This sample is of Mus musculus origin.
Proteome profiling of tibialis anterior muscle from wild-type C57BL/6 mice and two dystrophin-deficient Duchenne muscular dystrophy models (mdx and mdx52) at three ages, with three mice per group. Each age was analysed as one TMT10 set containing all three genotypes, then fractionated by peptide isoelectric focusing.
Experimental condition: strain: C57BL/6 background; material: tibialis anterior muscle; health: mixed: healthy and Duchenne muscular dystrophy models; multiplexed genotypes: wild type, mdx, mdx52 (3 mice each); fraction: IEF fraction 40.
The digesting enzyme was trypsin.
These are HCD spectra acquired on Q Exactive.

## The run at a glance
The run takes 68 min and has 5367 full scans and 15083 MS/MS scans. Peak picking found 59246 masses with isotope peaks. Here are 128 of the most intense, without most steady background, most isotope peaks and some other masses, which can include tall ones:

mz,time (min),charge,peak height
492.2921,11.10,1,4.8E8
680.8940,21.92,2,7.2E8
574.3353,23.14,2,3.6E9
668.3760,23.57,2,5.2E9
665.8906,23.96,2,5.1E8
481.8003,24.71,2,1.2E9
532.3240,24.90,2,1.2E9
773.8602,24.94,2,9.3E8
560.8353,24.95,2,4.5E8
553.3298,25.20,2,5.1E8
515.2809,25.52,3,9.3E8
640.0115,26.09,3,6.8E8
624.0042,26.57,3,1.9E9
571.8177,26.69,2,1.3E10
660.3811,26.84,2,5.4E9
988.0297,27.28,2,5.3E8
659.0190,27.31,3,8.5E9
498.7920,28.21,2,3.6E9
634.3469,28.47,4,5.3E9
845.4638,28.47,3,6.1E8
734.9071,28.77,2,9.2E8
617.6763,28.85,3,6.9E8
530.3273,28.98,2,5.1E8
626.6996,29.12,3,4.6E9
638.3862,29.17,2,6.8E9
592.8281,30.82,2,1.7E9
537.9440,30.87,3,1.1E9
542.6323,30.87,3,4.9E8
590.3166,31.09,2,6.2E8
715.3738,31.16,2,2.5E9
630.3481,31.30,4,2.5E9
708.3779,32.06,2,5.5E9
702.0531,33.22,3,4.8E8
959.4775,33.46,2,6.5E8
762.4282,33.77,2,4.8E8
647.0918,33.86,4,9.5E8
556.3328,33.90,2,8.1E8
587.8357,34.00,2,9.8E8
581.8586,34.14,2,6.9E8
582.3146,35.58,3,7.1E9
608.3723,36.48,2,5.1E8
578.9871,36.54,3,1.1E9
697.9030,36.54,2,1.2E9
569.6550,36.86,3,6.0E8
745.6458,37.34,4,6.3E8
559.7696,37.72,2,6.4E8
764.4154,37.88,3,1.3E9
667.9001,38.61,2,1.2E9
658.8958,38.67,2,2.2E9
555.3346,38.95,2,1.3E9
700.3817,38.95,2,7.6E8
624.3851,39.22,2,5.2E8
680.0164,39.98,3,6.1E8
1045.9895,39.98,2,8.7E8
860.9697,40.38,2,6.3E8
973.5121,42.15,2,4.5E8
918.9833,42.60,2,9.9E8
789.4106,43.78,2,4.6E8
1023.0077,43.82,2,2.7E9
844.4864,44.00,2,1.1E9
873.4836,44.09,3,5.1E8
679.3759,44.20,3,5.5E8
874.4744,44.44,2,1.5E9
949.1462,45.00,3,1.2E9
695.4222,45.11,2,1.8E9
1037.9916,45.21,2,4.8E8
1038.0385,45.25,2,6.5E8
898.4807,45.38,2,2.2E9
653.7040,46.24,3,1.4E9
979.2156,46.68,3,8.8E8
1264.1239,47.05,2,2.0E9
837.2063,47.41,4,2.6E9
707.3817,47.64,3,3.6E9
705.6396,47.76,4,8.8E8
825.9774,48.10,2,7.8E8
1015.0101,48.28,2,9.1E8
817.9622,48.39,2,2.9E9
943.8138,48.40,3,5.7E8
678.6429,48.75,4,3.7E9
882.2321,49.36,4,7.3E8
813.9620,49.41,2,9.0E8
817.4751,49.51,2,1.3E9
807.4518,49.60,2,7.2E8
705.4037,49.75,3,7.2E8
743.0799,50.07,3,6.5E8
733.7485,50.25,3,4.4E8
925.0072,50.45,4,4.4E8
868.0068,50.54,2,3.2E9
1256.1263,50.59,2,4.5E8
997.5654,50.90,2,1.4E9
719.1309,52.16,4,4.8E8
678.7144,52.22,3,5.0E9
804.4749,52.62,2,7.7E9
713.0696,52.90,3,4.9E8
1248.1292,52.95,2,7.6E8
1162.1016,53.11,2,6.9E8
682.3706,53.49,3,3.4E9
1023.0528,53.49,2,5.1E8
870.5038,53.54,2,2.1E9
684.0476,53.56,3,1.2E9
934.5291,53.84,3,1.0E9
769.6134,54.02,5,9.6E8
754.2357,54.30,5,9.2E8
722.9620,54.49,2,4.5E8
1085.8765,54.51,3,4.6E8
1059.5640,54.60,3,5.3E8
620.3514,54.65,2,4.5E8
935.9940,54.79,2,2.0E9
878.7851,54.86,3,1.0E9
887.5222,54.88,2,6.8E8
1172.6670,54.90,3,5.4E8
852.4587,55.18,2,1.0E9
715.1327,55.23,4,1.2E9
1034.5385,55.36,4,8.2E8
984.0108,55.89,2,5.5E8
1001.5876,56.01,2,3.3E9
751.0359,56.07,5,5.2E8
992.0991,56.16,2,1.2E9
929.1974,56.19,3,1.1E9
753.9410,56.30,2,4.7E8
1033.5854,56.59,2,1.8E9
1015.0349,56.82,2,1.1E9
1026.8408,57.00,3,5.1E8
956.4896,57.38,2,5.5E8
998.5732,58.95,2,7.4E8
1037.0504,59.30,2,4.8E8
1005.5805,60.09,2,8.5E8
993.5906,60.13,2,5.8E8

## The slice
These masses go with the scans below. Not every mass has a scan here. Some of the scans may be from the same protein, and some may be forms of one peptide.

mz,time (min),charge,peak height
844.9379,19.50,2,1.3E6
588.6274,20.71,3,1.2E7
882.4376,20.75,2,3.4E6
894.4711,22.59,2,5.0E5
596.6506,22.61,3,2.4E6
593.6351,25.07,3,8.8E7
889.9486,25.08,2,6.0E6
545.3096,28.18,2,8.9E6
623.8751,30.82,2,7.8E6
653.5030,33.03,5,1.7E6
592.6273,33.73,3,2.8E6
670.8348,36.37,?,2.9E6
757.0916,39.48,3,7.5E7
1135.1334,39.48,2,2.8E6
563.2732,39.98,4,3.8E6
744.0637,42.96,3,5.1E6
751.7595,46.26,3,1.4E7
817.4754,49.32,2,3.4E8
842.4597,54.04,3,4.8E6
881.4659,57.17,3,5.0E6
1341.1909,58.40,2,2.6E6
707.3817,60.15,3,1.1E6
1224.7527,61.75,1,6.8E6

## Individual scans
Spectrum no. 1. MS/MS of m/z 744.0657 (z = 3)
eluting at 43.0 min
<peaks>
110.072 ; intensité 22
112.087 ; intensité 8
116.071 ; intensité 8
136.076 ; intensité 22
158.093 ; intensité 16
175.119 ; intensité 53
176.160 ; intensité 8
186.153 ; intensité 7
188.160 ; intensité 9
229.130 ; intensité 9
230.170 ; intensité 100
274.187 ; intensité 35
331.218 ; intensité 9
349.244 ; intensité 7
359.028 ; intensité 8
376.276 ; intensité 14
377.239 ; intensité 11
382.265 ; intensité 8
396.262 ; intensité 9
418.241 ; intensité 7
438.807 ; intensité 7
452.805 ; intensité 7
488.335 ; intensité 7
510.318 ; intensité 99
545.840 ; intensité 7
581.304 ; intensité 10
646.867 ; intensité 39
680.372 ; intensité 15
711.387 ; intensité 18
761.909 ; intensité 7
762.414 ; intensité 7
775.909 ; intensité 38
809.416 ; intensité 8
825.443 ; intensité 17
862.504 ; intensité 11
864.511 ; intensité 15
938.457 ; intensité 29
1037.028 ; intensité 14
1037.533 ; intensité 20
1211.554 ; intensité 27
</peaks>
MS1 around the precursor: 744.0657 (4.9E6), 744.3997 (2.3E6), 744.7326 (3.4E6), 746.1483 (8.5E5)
Best match: [TMT6plex]-FGK[TMT6plex]LDASDEEVYTAAR - very strong, 99%
Protein: Mitochondrial potassium channel ATP-binding subunit (Abcb8, Q9CXJ4)
Annotated peaks:
112.087  immonium R-17
136.076  immonium Y
158.093  y1-17
175.119  y1
229.130  y2-17
230.170  intact tag
349.244  a1
377.239  b1
396.262  b3^2+
418.241  y4
452.805  b4^2+
510.318  b5^2+
545.840  b6^2+
581.304  y5
646.867  b8^2+
680.372  y6
711.387  b9^2+
775.909  b10^2+
809.416  y7
825.443  b11^2+
938.457  y8
1211.554  y11

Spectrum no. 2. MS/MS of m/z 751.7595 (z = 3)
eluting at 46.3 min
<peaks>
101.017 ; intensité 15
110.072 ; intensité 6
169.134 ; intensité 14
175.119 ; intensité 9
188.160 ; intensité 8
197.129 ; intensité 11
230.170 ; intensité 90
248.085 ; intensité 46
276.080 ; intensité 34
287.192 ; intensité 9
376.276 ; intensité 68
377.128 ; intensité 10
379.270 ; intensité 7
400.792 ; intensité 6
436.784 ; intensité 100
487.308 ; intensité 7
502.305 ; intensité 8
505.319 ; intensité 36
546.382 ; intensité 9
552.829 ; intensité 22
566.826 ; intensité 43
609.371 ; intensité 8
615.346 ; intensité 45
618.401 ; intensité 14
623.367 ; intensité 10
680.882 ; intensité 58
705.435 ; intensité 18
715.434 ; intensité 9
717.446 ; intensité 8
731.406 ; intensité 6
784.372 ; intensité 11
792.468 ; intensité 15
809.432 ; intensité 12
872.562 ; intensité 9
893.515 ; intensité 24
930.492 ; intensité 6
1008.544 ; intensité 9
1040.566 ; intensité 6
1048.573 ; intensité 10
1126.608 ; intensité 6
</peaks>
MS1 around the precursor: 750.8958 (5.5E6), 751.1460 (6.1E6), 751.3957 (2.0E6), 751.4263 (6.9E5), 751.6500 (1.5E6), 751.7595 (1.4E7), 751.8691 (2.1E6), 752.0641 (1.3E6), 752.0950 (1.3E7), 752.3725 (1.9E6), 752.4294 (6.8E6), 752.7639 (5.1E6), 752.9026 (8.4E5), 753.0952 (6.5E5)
Best match: [TMT6plex]-GLK[TMT6plex]DMELDTSSIEK[TMT6plex] - very strong, 99%
Protein: Ryanodine receptor 1 (Ryr1, E9PZQ0)
Annotated peaks:
230.170  intact tag
287.192  b1
376.276  y1
379.270  b3^2+
436.784  b4^2+
487.308  y2-18
502.305  b5^2+
505.319  y2
566.826  b6^2+
618.401  y3
623.367  b7^2+
680.882  b8^2+
705.435  y4
731.406  b9^2+
792.468  y5
809.432  b11-18^2+
872.562  b4
893.515  y6
930.492  b13-18^2+
1008.544  y7

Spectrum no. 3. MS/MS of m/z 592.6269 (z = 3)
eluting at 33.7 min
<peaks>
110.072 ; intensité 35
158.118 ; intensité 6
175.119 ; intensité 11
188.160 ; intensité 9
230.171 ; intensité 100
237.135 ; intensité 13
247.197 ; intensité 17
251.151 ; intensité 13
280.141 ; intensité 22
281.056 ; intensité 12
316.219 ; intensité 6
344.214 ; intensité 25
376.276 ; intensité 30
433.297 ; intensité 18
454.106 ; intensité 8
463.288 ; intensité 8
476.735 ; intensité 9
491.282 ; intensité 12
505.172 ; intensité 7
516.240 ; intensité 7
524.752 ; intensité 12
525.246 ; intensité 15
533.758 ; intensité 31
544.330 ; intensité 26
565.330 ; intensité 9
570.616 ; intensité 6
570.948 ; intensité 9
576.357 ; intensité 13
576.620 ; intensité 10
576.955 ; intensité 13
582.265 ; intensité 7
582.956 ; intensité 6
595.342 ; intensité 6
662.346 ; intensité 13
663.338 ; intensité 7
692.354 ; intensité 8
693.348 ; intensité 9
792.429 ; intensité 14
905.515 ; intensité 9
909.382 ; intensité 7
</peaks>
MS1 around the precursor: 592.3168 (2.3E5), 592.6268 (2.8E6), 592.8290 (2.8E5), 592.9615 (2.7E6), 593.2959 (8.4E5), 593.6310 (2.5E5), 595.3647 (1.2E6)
Best match: [TMT6plex]-NFSDNQLQEGK[TMT6plex], carrying a calcium ion in place of two protons (+37.947 Da) at an undetermined site - strong, 90%
Protein: Transgelin-2 (Tagln2, Q9WVA4)
Annotated peaks:
230.171  intact tag
316.219  a1
344.214  b1
376.276  y1
433.297  y2
463.288  a2
476.735  y6-17^2+
491.282  b2
533.758  y7-17^2+
693.348  b4

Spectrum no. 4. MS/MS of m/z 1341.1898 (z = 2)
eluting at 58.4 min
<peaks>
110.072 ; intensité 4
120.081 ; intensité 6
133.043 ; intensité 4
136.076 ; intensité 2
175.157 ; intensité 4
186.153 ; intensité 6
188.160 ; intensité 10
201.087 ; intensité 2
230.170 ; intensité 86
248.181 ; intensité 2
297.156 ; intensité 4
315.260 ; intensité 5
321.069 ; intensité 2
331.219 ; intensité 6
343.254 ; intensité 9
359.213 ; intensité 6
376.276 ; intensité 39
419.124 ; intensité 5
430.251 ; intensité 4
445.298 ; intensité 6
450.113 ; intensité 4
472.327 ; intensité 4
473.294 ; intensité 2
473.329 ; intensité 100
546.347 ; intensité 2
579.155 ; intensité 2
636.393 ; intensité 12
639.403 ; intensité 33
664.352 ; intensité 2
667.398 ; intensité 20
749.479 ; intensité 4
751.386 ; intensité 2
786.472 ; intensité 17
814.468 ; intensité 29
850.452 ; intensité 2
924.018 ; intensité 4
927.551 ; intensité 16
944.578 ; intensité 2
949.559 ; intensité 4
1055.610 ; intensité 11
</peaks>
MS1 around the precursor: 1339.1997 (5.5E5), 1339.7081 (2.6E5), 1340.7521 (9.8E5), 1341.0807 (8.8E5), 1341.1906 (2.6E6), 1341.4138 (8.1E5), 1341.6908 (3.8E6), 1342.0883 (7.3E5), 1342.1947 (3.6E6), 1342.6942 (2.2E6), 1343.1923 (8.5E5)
Best match: [TMT6plex]-LGD[Dehydrated]GLFLQC[Carbamidomethyl]C[Carbamidomethyl]EEVAELYPK[TMT6plex] - strong, 85%; or something else - very weak, 15%
Protein: Isocitrate dehydrogenase [NAD] subunit, mitochondrial (Idh3b, Q91VA7)
Annotated peaks:
120.081  immonium F
133.043  immonium C(cam)
136.076  immonium Y
201.087  internal-AE
230.170  intact tag
315.260  a1
321.069  internal-C[Carbamidomethyl]C[Carbamidomethyl]
343.254  b1
376.276  y1
419.124  internal-C[Carbamidomethyl]EE
450.113  internal-C[Carbamidomethyl]C[Carbamidomethyl]E
473.329  y2
579.155  internal-C[Carbamidomethyl]C[Carbamidomethyl]EE
636.393  y3
639.403  a5
667.398  b5
749.479  y4
786.472  a6
814.468  b6
927.551  b7
949.559  y6
1055.610  b8

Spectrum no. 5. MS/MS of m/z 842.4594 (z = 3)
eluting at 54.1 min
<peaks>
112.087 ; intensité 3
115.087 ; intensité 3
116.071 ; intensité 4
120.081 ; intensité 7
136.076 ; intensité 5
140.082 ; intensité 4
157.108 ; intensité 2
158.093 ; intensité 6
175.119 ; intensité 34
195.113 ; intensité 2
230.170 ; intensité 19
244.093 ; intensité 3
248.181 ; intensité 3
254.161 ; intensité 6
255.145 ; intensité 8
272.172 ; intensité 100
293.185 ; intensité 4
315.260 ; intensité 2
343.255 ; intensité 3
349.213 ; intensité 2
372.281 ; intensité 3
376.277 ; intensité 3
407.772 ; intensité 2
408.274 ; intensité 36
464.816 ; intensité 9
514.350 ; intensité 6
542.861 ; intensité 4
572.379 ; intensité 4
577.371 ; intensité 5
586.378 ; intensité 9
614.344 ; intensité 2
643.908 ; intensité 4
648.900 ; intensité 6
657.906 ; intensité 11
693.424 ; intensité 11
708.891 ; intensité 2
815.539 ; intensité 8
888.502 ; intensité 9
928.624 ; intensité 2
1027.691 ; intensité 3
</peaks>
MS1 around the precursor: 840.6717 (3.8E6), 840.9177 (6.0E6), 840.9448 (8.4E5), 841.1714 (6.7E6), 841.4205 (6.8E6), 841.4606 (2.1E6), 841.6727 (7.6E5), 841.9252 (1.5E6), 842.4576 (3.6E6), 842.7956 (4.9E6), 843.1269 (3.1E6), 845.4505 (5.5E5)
Best match: [TMT6plex]-LK[TMT6plex]DIVGSE[Methyl]AFQDYVTDPR - strong, 90%
Protein: Ryanodine receptor 1 (Ryr1, E9PZQ0)
Annotated peaks:
112.087  immonium R-17
120.081  immonium F
136.076  immonium Y
157.108  y1-18
158.093  y1-17
175.119  y1
230.170  intact tag
244.093  internal-QD
254.161  y2-18
255.145  y2-17
272.172  y2
315.260  a1
343.255  b1
408.274  b3^2+
464.816  b4^2+
514.350  b5^2+
542.861  b6^2+
577.371  b7-18^2+
586.378  b7^2+
648.900  b8-18^2+
657.906  b8^2+
693.424  b9^2+
815.539  b3
888.502  b12^2+
928.624  b4
1027.691  b5

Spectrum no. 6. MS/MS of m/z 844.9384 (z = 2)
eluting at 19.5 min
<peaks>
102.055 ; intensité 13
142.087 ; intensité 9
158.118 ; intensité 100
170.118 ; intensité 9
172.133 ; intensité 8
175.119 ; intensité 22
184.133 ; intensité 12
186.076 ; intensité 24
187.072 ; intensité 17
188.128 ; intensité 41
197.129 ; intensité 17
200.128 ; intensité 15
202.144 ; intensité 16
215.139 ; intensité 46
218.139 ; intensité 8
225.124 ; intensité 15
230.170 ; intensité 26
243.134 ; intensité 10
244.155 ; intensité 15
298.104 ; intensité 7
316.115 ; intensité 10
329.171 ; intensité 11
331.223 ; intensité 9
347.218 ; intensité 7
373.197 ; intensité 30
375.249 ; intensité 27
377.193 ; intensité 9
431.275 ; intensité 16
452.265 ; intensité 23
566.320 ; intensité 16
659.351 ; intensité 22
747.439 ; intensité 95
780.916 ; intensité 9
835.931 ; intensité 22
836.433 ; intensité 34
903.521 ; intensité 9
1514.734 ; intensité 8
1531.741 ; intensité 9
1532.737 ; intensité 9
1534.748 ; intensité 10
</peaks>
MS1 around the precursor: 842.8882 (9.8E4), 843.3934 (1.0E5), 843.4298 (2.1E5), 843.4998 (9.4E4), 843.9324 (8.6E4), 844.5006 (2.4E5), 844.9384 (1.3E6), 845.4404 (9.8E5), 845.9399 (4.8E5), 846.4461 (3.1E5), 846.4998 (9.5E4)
Best match: ELEGEVENEQK[TMT6plex]R - moderate, 80%; or something else - very weak, 20%
Protein: Myosin-1 (Myh1, Q5SX40) (or a close relative), if the peptide is right
Annotated peaks:
102.055  a1
175.119  y1
215.139  a2
225.124  b2-18
230.170  intact tag
243.134  b2
298.104  internal-EGE-18
316.115  internal-EGE
566.320  y7^2+
659.351  y9^2+
835.931  parent-18^2+
836.433  parent-18^2+ isotope
903.521  y5

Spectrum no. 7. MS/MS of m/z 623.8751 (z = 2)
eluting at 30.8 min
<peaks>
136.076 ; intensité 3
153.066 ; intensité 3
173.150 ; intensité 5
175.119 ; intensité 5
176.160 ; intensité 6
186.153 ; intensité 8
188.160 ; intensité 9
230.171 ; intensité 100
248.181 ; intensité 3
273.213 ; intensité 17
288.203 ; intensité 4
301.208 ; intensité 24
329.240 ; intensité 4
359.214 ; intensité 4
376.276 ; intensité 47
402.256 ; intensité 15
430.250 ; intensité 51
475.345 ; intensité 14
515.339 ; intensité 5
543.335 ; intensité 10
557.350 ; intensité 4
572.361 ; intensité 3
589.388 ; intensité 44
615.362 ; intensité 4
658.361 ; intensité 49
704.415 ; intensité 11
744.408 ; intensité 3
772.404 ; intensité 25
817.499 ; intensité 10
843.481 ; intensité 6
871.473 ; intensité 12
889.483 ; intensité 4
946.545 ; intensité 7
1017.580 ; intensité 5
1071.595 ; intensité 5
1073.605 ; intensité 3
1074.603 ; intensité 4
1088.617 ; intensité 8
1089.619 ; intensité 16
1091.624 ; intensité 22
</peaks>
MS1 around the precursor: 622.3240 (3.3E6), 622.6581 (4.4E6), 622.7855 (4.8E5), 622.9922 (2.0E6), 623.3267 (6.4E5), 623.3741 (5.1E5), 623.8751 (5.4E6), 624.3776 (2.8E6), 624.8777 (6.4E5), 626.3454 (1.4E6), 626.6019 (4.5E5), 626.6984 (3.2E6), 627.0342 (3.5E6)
Best match: [TMT6plex]-AEIDNVK[TMT6plex] - very strong, 99%
Protein: Keratin, type II cytoskeletal 5 (KRT5, P13647, Homo sapiens) (or a close relative), a common contaminant
Annotated peaks:
230.171  intact tag
273.213  a1
301.208  b1
376.276  y1
402.256  a2
430.250  b2
475.345  y2
515.339  a3
543.335  b3
572.361  y3-17
589.388  y3
615.362  parent-17^2+
658.361  b4
704.415  y4
744.408  a5
772.404  b5
817.499  y5
843.481  a6
871.473  b6
946.545  y6

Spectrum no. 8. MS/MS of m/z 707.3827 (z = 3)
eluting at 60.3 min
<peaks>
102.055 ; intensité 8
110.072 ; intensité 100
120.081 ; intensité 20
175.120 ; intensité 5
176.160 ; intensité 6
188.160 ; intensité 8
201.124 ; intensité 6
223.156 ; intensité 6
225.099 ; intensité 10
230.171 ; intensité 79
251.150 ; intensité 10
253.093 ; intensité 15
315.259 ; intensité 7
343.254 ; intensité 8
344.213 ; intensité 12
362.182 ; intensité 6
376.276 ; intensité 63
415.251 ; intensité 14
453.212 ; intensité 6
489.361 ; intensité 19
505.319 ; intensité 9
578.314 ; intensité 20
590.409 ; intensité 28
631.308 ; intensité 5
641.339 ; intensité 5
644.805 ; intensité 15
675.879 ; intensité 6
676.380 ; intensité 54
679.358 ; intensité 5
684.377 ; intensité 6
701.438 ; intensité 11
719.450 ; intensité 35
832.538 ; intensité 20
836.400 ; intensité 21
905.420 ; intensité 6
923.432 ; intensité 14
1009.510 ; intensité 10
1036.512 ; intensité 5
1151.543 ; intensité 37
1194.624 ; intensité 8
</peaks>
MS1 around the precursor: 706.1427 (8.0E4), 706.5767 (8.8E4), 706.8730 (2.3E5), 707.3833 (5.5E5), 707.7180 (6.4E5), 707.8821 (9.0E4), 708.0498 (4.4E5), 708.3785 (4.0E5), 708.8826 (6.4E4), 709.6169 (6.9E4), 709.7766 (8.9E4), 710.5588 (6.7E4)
Best match: [TMT6plex]-NAYEESLDHLETLK[TMT6plex] - very strong, 99%
Protein: Myosin-1 (Myh1, Q5SX40)
Annotated peaks:
102.055  immonium E
110.072  immonium H
201.124  internal-SL
223.156  internal-HL-28
225.099  internal-DH-28
230.171  intact tag
251.150  internal-HL
253.093  internal-DH
344.213  b1
376.276  y1
415.251  b2
453.212  internal-SLDH
489.361  y2
578.314  b3
590.409  y3
644.805  b9^2+
701.438  y4-18
719.450  y4
832.538  y5
836.400  b5
905.420  b6-18
923.432  b6
1036.512  b7
1151.543  b8

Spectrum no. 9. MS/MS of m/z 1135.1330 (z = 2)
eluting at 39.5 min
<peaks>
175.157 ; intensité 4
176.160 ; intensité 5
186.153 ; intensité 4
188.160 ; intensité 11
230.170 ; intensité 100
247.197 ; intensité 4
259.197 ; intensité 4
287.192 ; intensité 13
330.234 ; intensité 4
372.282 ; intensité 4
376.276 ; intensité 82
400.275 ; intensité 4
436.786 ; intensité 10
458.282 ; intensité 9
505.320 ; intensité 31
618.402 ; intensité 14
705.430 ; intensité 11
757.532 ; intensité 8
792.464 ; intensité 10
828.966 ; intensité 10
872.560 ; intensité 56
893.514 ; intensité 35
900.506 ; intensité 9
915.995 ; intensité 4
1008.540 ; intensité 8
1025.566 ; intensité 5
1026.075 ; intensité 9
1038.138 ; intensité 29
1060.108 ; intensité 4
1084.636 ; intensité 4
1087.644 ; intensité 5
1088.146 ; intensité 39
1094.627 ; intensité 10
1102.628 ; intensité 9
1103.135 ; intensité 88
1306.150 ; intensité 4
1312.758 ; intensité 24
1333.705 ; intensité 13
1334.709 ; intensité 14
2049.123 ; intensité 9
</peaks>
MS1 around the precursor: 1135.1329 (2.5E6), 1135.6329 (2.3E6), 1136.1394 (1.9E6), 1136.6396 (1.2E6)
Against scan 2, this peptide measures about 15.99 Da heavier. Shared peaks include scan 2's b4, y1, y2, y3, y4, y5, y6 and y7.
Best match: [TMT6plex]-GLK[TMT6plex]DM[Oxidation]ELDTSSIEK[TMT6plex] - very strong, 99%
Protein: Ryanodine receptor 1 (Ryr1, E9PZQ0)
Annotated peaks:
230.170  intact tag
259.197  a1
287.192  b1
372.282  a2
376.276  y1
400.275  b2
505.320  y2
618.402  y3
705.430  y4
757.532  b3
792.464  y5
872.560  b4
893.514  y6
1008.540  y7
1084.636  b6-64
1103.135  parent-64^2+
1312.758  b8-64
1333.705  y10-64
1334.709  y10-64 isotope

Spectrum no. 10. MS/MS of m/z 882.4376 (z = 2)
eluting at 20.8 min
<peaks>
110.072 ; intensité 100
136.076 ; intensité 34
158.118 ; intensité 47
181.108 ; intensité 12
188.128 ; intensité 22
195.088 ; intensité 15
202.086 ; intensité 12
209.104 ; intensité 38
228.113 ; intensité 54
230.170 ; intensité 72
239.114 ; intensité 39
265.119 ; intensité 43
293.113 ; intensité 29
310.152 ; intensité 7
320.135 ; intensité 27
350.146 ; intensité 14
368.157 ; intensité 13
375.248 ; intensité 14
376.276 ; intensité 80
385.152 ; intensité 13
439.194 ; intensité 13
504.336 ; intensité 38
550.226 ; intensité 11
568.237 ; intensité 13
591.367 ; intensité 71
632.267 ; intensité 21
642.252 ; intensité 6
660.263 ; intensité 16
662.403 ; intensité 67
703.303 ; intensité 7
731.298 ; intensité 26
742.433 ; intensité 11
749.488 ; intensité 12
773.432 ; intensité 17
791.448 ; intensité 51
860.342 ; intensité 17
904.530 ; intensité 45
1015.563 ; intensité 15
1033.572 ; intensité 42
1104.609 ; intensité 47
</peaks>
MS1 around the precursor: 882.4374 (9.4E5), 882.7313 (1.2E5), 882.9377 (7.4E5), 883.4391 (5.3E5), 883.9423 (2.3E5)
Best match: YEETHAELEASQK[TMT6plex] - very strong, 99%
Protein: Myosin-1 (Myh1, Q5SX40) (or a close relative)
Annotated peaks:
110.072  immonium H
136.076  immonium Y
181.108  internal-HA-28
209.104  internal-HA
230.170  intact tag
239.114  internal-TH
265.119  a2
293.113  b2
310.152  internal-THA
350.146  internal-ETH-18
368.157  internal-ETH
376.276  y1
439.194  internal-ETHA
504.336  y2
591.367  y3
632.267  a5
642.252  b5-18
660.263  b5
662.403  y4
703.303  a6
731.298  b6
773.432  y5-18
791.448  y5
860.342  b7
904.530  y6
1015.563  y7-18
1033.572  y7
1104.609  y8

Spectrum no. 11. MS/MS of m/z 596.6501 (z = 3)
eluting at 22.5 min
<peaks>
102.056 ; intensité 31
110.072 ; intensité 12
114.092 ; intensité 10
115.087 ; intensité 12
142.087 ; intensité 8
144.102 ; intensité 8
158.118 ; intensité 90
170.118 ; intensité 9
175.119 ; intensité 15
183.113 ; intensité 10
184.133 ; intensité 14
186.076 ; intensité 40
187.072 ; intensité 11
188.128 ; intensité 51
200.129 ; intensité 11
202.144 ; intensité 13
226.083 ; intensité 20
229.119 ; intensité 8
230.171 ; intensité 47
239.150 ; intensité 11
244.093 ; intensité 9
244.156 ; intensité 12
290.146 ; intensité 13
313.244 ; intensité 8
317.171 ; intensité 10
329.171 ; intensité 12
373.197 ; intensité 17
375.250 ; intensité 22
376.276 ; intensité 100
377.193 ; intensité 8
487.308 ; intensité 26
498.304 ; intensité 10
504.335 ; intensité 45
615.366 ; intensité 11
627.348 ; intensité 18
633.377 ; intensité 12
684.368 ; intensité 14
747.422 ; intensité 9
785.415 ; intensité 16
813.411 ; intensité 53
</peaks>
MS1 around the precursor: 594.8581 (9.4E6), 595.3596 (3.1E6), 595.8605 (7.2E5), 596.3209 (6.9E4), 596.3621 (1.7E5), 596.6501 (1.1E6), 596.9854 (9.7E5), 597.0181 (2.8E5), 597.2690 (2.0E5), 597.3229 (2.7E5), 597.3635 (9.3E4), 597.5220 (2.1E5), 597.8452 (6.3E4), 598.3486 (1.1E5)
Best match: VRELEGEVENEQK[TMT6plex] - very strong, 99%
Protein: Myosin-1 (Myh1, Q5SX40) (or a close relative)
Annotated peaks:
102.056  immonium E
230.171  intact tag
239.150  b2-17
244.156  y2-17^2+
376.276  y1
487.308  y2-17
498.304  b4
504.335  y2
615.366  y3-18
627.348  b5
633.377  y3
684.368  b6
747.422  y4
785.415  a7
813.411  b7

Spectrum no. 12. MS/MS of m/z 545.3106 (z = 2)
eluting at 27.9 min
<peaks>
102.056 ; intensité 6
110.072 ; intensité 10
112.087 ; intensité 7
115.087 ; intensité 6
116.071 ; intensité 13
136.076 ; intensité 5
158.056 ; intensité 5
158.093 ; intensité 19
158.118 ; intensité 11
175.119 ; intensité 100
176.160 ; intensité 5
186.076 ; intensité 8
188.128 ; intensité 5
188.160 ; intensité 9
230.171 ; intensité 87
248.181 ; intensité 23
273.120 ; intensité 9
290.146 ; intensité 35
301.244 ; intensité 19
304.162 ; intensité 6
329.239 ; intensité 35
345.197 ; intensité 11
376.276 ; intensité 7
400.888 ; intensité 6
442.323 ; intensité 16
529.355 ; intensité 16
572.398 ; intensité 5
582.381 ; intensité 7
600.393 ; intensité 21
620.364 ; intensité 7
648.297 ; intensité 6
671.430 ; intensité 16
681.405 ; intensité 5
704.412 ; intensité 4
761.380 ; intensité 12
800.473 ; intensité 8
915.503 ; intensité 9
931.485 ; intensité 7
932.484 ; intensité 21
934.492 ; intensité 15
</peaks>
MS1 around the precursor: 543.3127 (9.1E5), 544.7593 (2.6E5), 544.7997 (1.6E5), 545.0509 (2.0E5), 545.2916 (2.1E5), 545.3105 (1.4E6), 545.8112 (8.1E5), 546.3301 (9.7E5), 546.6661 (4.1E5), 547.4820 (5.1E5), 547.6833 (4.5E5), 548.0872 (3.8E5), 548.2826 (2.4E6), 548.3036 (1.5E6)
Best match: [TMT6plex]-VLSAAEDR - very strong, 99%
Protein: E3 ubiquitin-protein ligase TRIM47 (Trim47, Q8C0E3)
Annotated peaks:
102.056  immonium E
112.087  immonium R-17
158.093  y1-17
175.119  y1
230.171  intact tag
273.120  y2-17
290.146  y2
301.244  a1
329.239  b1
442.323  b2
529.355  b3
572.398  a4
582.381  b4-18
600.393  b4
648.297  y6
671.430  b5
761.380  y7
800.473  b6
915.503  b7

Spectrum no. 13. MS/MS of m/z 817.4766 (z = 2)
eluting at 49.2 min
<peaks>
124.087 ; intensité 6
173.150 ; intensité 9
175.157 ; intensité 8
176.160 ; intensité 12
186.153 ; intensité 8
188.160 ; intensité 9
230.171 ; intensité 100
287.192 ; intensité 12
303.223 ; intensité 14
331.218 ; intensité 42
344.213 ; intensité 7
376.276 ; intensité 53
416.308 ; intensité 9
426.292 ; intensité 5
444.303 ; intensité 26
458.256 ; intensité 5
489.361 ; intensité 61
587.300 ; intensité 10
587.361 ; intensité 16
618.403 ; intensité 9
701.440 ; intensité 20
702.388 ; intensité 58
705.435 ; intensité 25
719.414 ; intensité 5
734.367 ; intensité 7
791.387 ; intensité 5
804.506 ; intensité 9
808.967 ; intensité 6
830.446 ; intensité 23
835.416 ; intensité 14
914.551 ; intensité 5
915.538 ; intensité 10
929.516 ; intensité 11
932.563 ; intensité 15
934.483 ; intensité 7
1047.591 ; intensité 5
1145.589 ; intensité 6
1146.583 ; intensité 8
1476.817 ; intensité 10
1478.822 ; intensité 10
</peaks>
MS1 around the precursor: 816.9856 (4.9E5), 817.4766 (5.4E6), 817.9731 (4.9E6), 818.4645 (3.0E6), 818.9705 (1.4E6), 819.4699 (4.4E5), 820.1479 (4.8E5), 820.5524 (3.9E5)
Best match: [TMT6plex]-TLE[Methyl]DQVSELK[TMT6plex] - strong, 90%
Protein: Myosin-1 (Myh1, Q5SX40) (or a close relative)
Annotated peaks:
230.171  intact tag
303.223  a1
331.218  b1
376.276  y1
416.308  a2
426.292  b2-18
444.303  b2
489.361  y2
587.361  b3
618.403  y3
702.388  b4
705.435  y4
804.506  y5
808.967  parent-17^2+
830.446  b5
914.551  y6-18
915.538  y6-17
929.516  b6
932.563  y6
1047.591  y7
1145.589  b8
1146.583  b8 isotope

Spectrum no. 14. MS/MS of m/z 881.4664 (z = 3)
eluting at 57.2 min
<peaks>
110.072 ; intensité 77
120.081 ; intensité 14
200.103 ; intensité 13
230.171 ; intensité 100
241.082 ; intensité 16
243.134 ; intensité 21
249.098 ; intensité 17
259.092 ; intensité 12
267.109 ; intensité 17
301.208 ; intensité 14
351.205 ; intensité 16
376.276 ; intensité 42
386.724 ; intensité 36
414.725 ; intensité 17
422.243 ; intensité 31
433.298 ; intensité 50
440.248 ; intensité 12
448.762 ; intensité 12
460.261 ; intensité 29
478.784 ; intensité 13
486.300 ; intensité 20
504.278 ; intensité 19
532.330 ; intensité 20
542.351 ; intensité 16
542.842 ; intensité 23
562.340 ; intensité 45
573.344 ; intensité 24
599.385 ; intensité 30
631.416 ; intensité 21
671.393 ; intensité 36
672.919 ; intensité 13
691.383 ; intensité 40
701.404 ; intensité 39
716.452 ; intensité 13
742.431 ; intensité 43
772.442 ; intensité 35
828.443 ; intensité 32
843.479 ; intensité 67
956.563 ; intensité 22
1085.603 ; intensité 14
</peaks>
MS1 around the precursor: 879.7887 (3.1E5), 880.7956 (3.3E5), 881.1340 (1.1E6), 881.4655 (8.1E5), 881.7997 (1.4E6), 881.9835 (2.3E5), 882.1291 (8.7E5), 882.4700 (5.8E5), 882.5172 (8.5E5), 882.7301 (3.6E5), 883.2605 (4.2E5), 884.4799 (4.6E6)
Best match: [TMT6plex]-SE[Methyl]LQAALEEAEASLEHEEGK[TMT6plex] - strong, 90%
Protein: Myosin-1 (Myh1, Q5SX40)
Annotated peaks:
110.072  immonium H
200.103  internal-QA
230.171  intact tag
241.082  internal-EE-18
243.134  internal-LE
249.098  internal-EH-18
259.092  internal-EE
267.109  internal-EH
376.276  y1
414.725  y5^2+
433.298  y2
460.261  b2
562.340  y3
573.344  b3
691.383  y4
701.404  b4
772.442  b5
828.443  y5
843.479  b6
956.563  b7
1085.603  b8

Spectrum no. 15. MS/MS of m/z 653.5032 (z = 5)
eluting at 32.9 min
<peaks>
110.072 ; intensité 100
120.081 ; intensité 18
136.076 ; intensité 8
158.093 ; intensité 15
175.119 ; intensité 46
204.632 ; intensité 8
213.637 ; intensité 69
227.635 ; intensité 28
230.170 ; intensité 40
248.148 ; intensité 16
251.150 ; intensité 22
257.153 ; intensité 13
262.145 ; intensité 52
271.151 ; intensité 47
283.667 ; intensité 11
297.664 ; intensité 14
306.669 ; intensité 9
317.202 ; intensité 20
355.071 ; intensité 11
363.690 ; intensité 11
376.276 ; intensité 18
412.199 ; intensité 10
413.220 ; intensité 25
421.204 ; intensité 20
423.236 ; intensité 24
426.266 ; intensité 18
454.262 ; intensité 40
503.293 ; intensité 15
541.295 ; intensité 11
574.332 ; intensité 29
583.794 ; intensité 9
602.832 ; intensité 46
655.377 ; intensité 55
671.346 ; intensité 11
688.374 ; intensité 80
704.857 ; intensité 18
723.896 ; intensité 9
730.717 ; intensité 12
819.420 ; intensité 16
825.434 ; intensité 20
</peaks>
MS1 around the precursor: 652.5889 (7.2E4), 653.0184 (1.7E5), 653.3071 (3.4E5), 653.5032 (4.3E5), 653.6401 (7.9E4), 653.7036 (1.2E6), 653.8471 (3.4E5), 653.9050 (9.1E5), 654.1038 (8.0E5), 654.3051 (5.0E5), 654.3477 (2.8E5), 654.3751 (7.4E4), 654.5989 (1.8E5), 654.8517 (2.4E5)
Best match: [TMT6plex]-SHSANDSEEFFREDDSGADLHNATNLR - strong, 90%
Protein: Uncharacterized protein KIAA0930 homolog (Q3UE31)
Annotated peaks:
110.072  immonium H
120.081  immonium F
158.093  y1-17
175.119  y1
227.635  b2^2+
230.170  intact tag
251.150  internal-LH
262.145  b3-18^2+
271.151  b3^2+
297.664  b4-18^2+
306.669  b4^2+
317.202  b1
363.690  b5^2+
412.199  b6-18^2+
413.220  y7^2+
421.204  b6^2+
426.266  a2
454.262  b2
503.293  y4
541.295  b3
574.332  y5
671.346  y6-17
688.374  y6
825.434  y7

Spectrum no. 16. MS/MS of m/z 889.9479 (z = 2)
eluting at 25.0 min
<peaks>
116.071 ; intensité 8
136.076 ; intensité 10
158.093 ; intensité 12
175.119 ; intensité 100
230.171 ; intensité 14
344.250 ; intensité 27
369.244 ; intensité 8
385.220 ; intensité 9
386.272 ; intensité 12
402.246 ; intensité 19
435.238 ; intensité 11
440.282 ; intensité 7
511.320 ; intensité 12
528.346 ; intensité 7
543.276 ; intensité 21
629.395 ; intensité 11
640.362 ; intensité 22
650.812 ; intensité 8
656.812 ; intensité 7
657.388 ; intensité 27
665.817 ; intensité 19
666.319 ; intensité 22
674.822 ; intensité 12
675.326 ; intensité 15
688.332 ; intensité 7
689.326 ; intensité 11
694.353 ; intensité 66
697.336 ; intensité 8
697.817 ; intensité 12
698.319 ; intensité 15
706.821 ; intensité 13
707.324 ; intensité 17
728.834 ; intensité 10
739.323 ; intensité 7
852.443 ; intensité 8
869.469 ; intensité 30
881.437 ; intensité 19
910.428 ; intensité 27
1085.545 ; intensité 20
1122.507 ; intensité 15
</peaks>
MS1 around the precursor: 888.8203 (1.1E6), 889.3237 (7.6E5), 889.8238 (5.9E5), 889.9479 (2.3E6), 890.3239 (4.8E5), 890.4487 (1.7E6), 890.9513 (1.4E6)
Best match: [TMT6plex]-RAAEPDTDYENLR - very strong, 99%
Protein: Ryanodine receptor 1 (Ryr1, E9PZQ0)
Annotated peaks:
136.076  immonium Y
158.093  y1-17
175.119  y1
230.171  intact tag
385.220  y3-17
386.272  b1
402.246  y3
435.238  b6^2+
440.282  b2-17
511.320  b3-17
528.346  b3
543.276  b8^2+
629.395  a4
640.362  b4-17
657.388  b4
689.326  b10^2+
694.353  y5
852.443  b6-17
869.469  b6
881.437  parent-17^2+
910.428  y7
1085.545  b8
1122.507  y9

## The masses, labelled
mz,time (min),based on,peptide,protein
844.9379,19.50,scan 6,ELEGEVENEQK[TMT6plex]R (uncertain),"Myh1 (or a close relative), if the peptide is right"
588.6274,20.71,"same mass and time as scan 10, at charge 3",YEETHAELEASQK[TMT6plex],Myh1 (or a close relative)
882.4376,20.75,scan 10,YEETHAELEASQK[TMT6plex],Myh1 (or a close relative)
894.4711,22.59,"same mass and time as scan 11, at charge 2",VRELEGEVENEQK[TMT6plex],Myh1 (or a close relative)
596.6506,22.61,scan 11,VRELEGEVENEQK[TMT6plex],Myh1 (or a close relative)
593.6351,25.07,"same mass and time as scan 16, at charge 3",[TMT6plex]-RAAEPDTDYENLR,Ryr1
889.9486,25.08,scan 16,[TMT6plex]-RAAEPDTDYENLR,Ryr1
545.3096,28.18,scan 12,[TMT6plex]-VLSAAEDR,Trim47
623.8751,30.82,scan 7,[TMT6plex]-AEIDNVK[TMT6plex],"KRT5 of Homo sapiens (or a close relative), a contaminant"
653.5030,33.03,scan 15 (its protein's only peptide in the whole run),[TMT6plex]-SHSANDSEEFFREDDSGADLHNATNLR,Uncharacterized protein KIAA0930 homolog (Q3UE31) (rests on one peptide)
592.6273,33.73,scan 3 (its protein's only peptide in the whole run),"[TMT6plex]-NFSDNQLQEGK[TMT6plex] plus a calcium ion in place of two protons (+37.947 Da), site not determined",Tagln2 (rests on one peptide)
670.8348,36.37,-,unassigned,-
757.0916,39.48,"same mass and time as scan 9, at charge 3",[TMT6plex]-GLK[TMT6plex]DM[Oxidation]ELDTSSIEK[TMT6plex],Ryr1
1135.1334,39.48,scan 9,[TMT6plex]-GLK[TMT6plex]DM[Oxidation]ELDTSSIEK[TMT6plex],Ryr1
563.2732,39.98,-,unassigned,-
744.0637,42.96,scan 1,[TMT6plex]-FGK[TMT6plex]LDASDEEVYTAAR,Abcb8
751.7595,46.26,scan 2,[TMT6plex]-GLK[TMT6plex]DMELDTSSIEK[TMT6plex],Ryr1
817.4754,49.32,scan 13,[TMT6plex]-TLE[Methyl]DQVSELK[TMT6plex],Myh1 (or a close relative)
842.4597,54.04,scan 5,[TMT6plex]-LK[TMT6plex]DIVGSE[Methyl]AFQDYVTDPR,Ryr1
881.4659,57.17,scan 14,[TMT6plex]-SE[Methyl]LQAALEEAEASLEHEEGK[TMT6plex],Myh1
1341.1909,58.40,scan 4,[TMT6plex]-LGD[Dehydrated]GLFLQC[Carbamidomethyl]C[Carbamidomethyl]EEVAELYPK[TMT6plex],Idh3b
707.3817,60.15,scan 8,[TMT6plex]-NAYEESLDHLETLK[TMT6plex],Myh1
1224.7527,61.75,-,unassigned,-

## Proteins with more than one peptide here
- Scans 2, 5, 9 and 16: 3 peptides of Ryanodine receptor 1 (Ryr1, E9PZQ0). These scans cover residues 1325-1337, 2941-2954 and 4071-4088 of its 5035 residues.
- Scans 8, 10, 11, 13 and 14: 5 peptides of Myosin-1 (Myh1, Q5SX40). These scans cover residues 1258-1267, 1467-1479, 1493-1506, 1545-1564 and 1826-1838 of its 1942 residues. 3 of the peptides could also come from a close relative. Scan 6 may belong here too.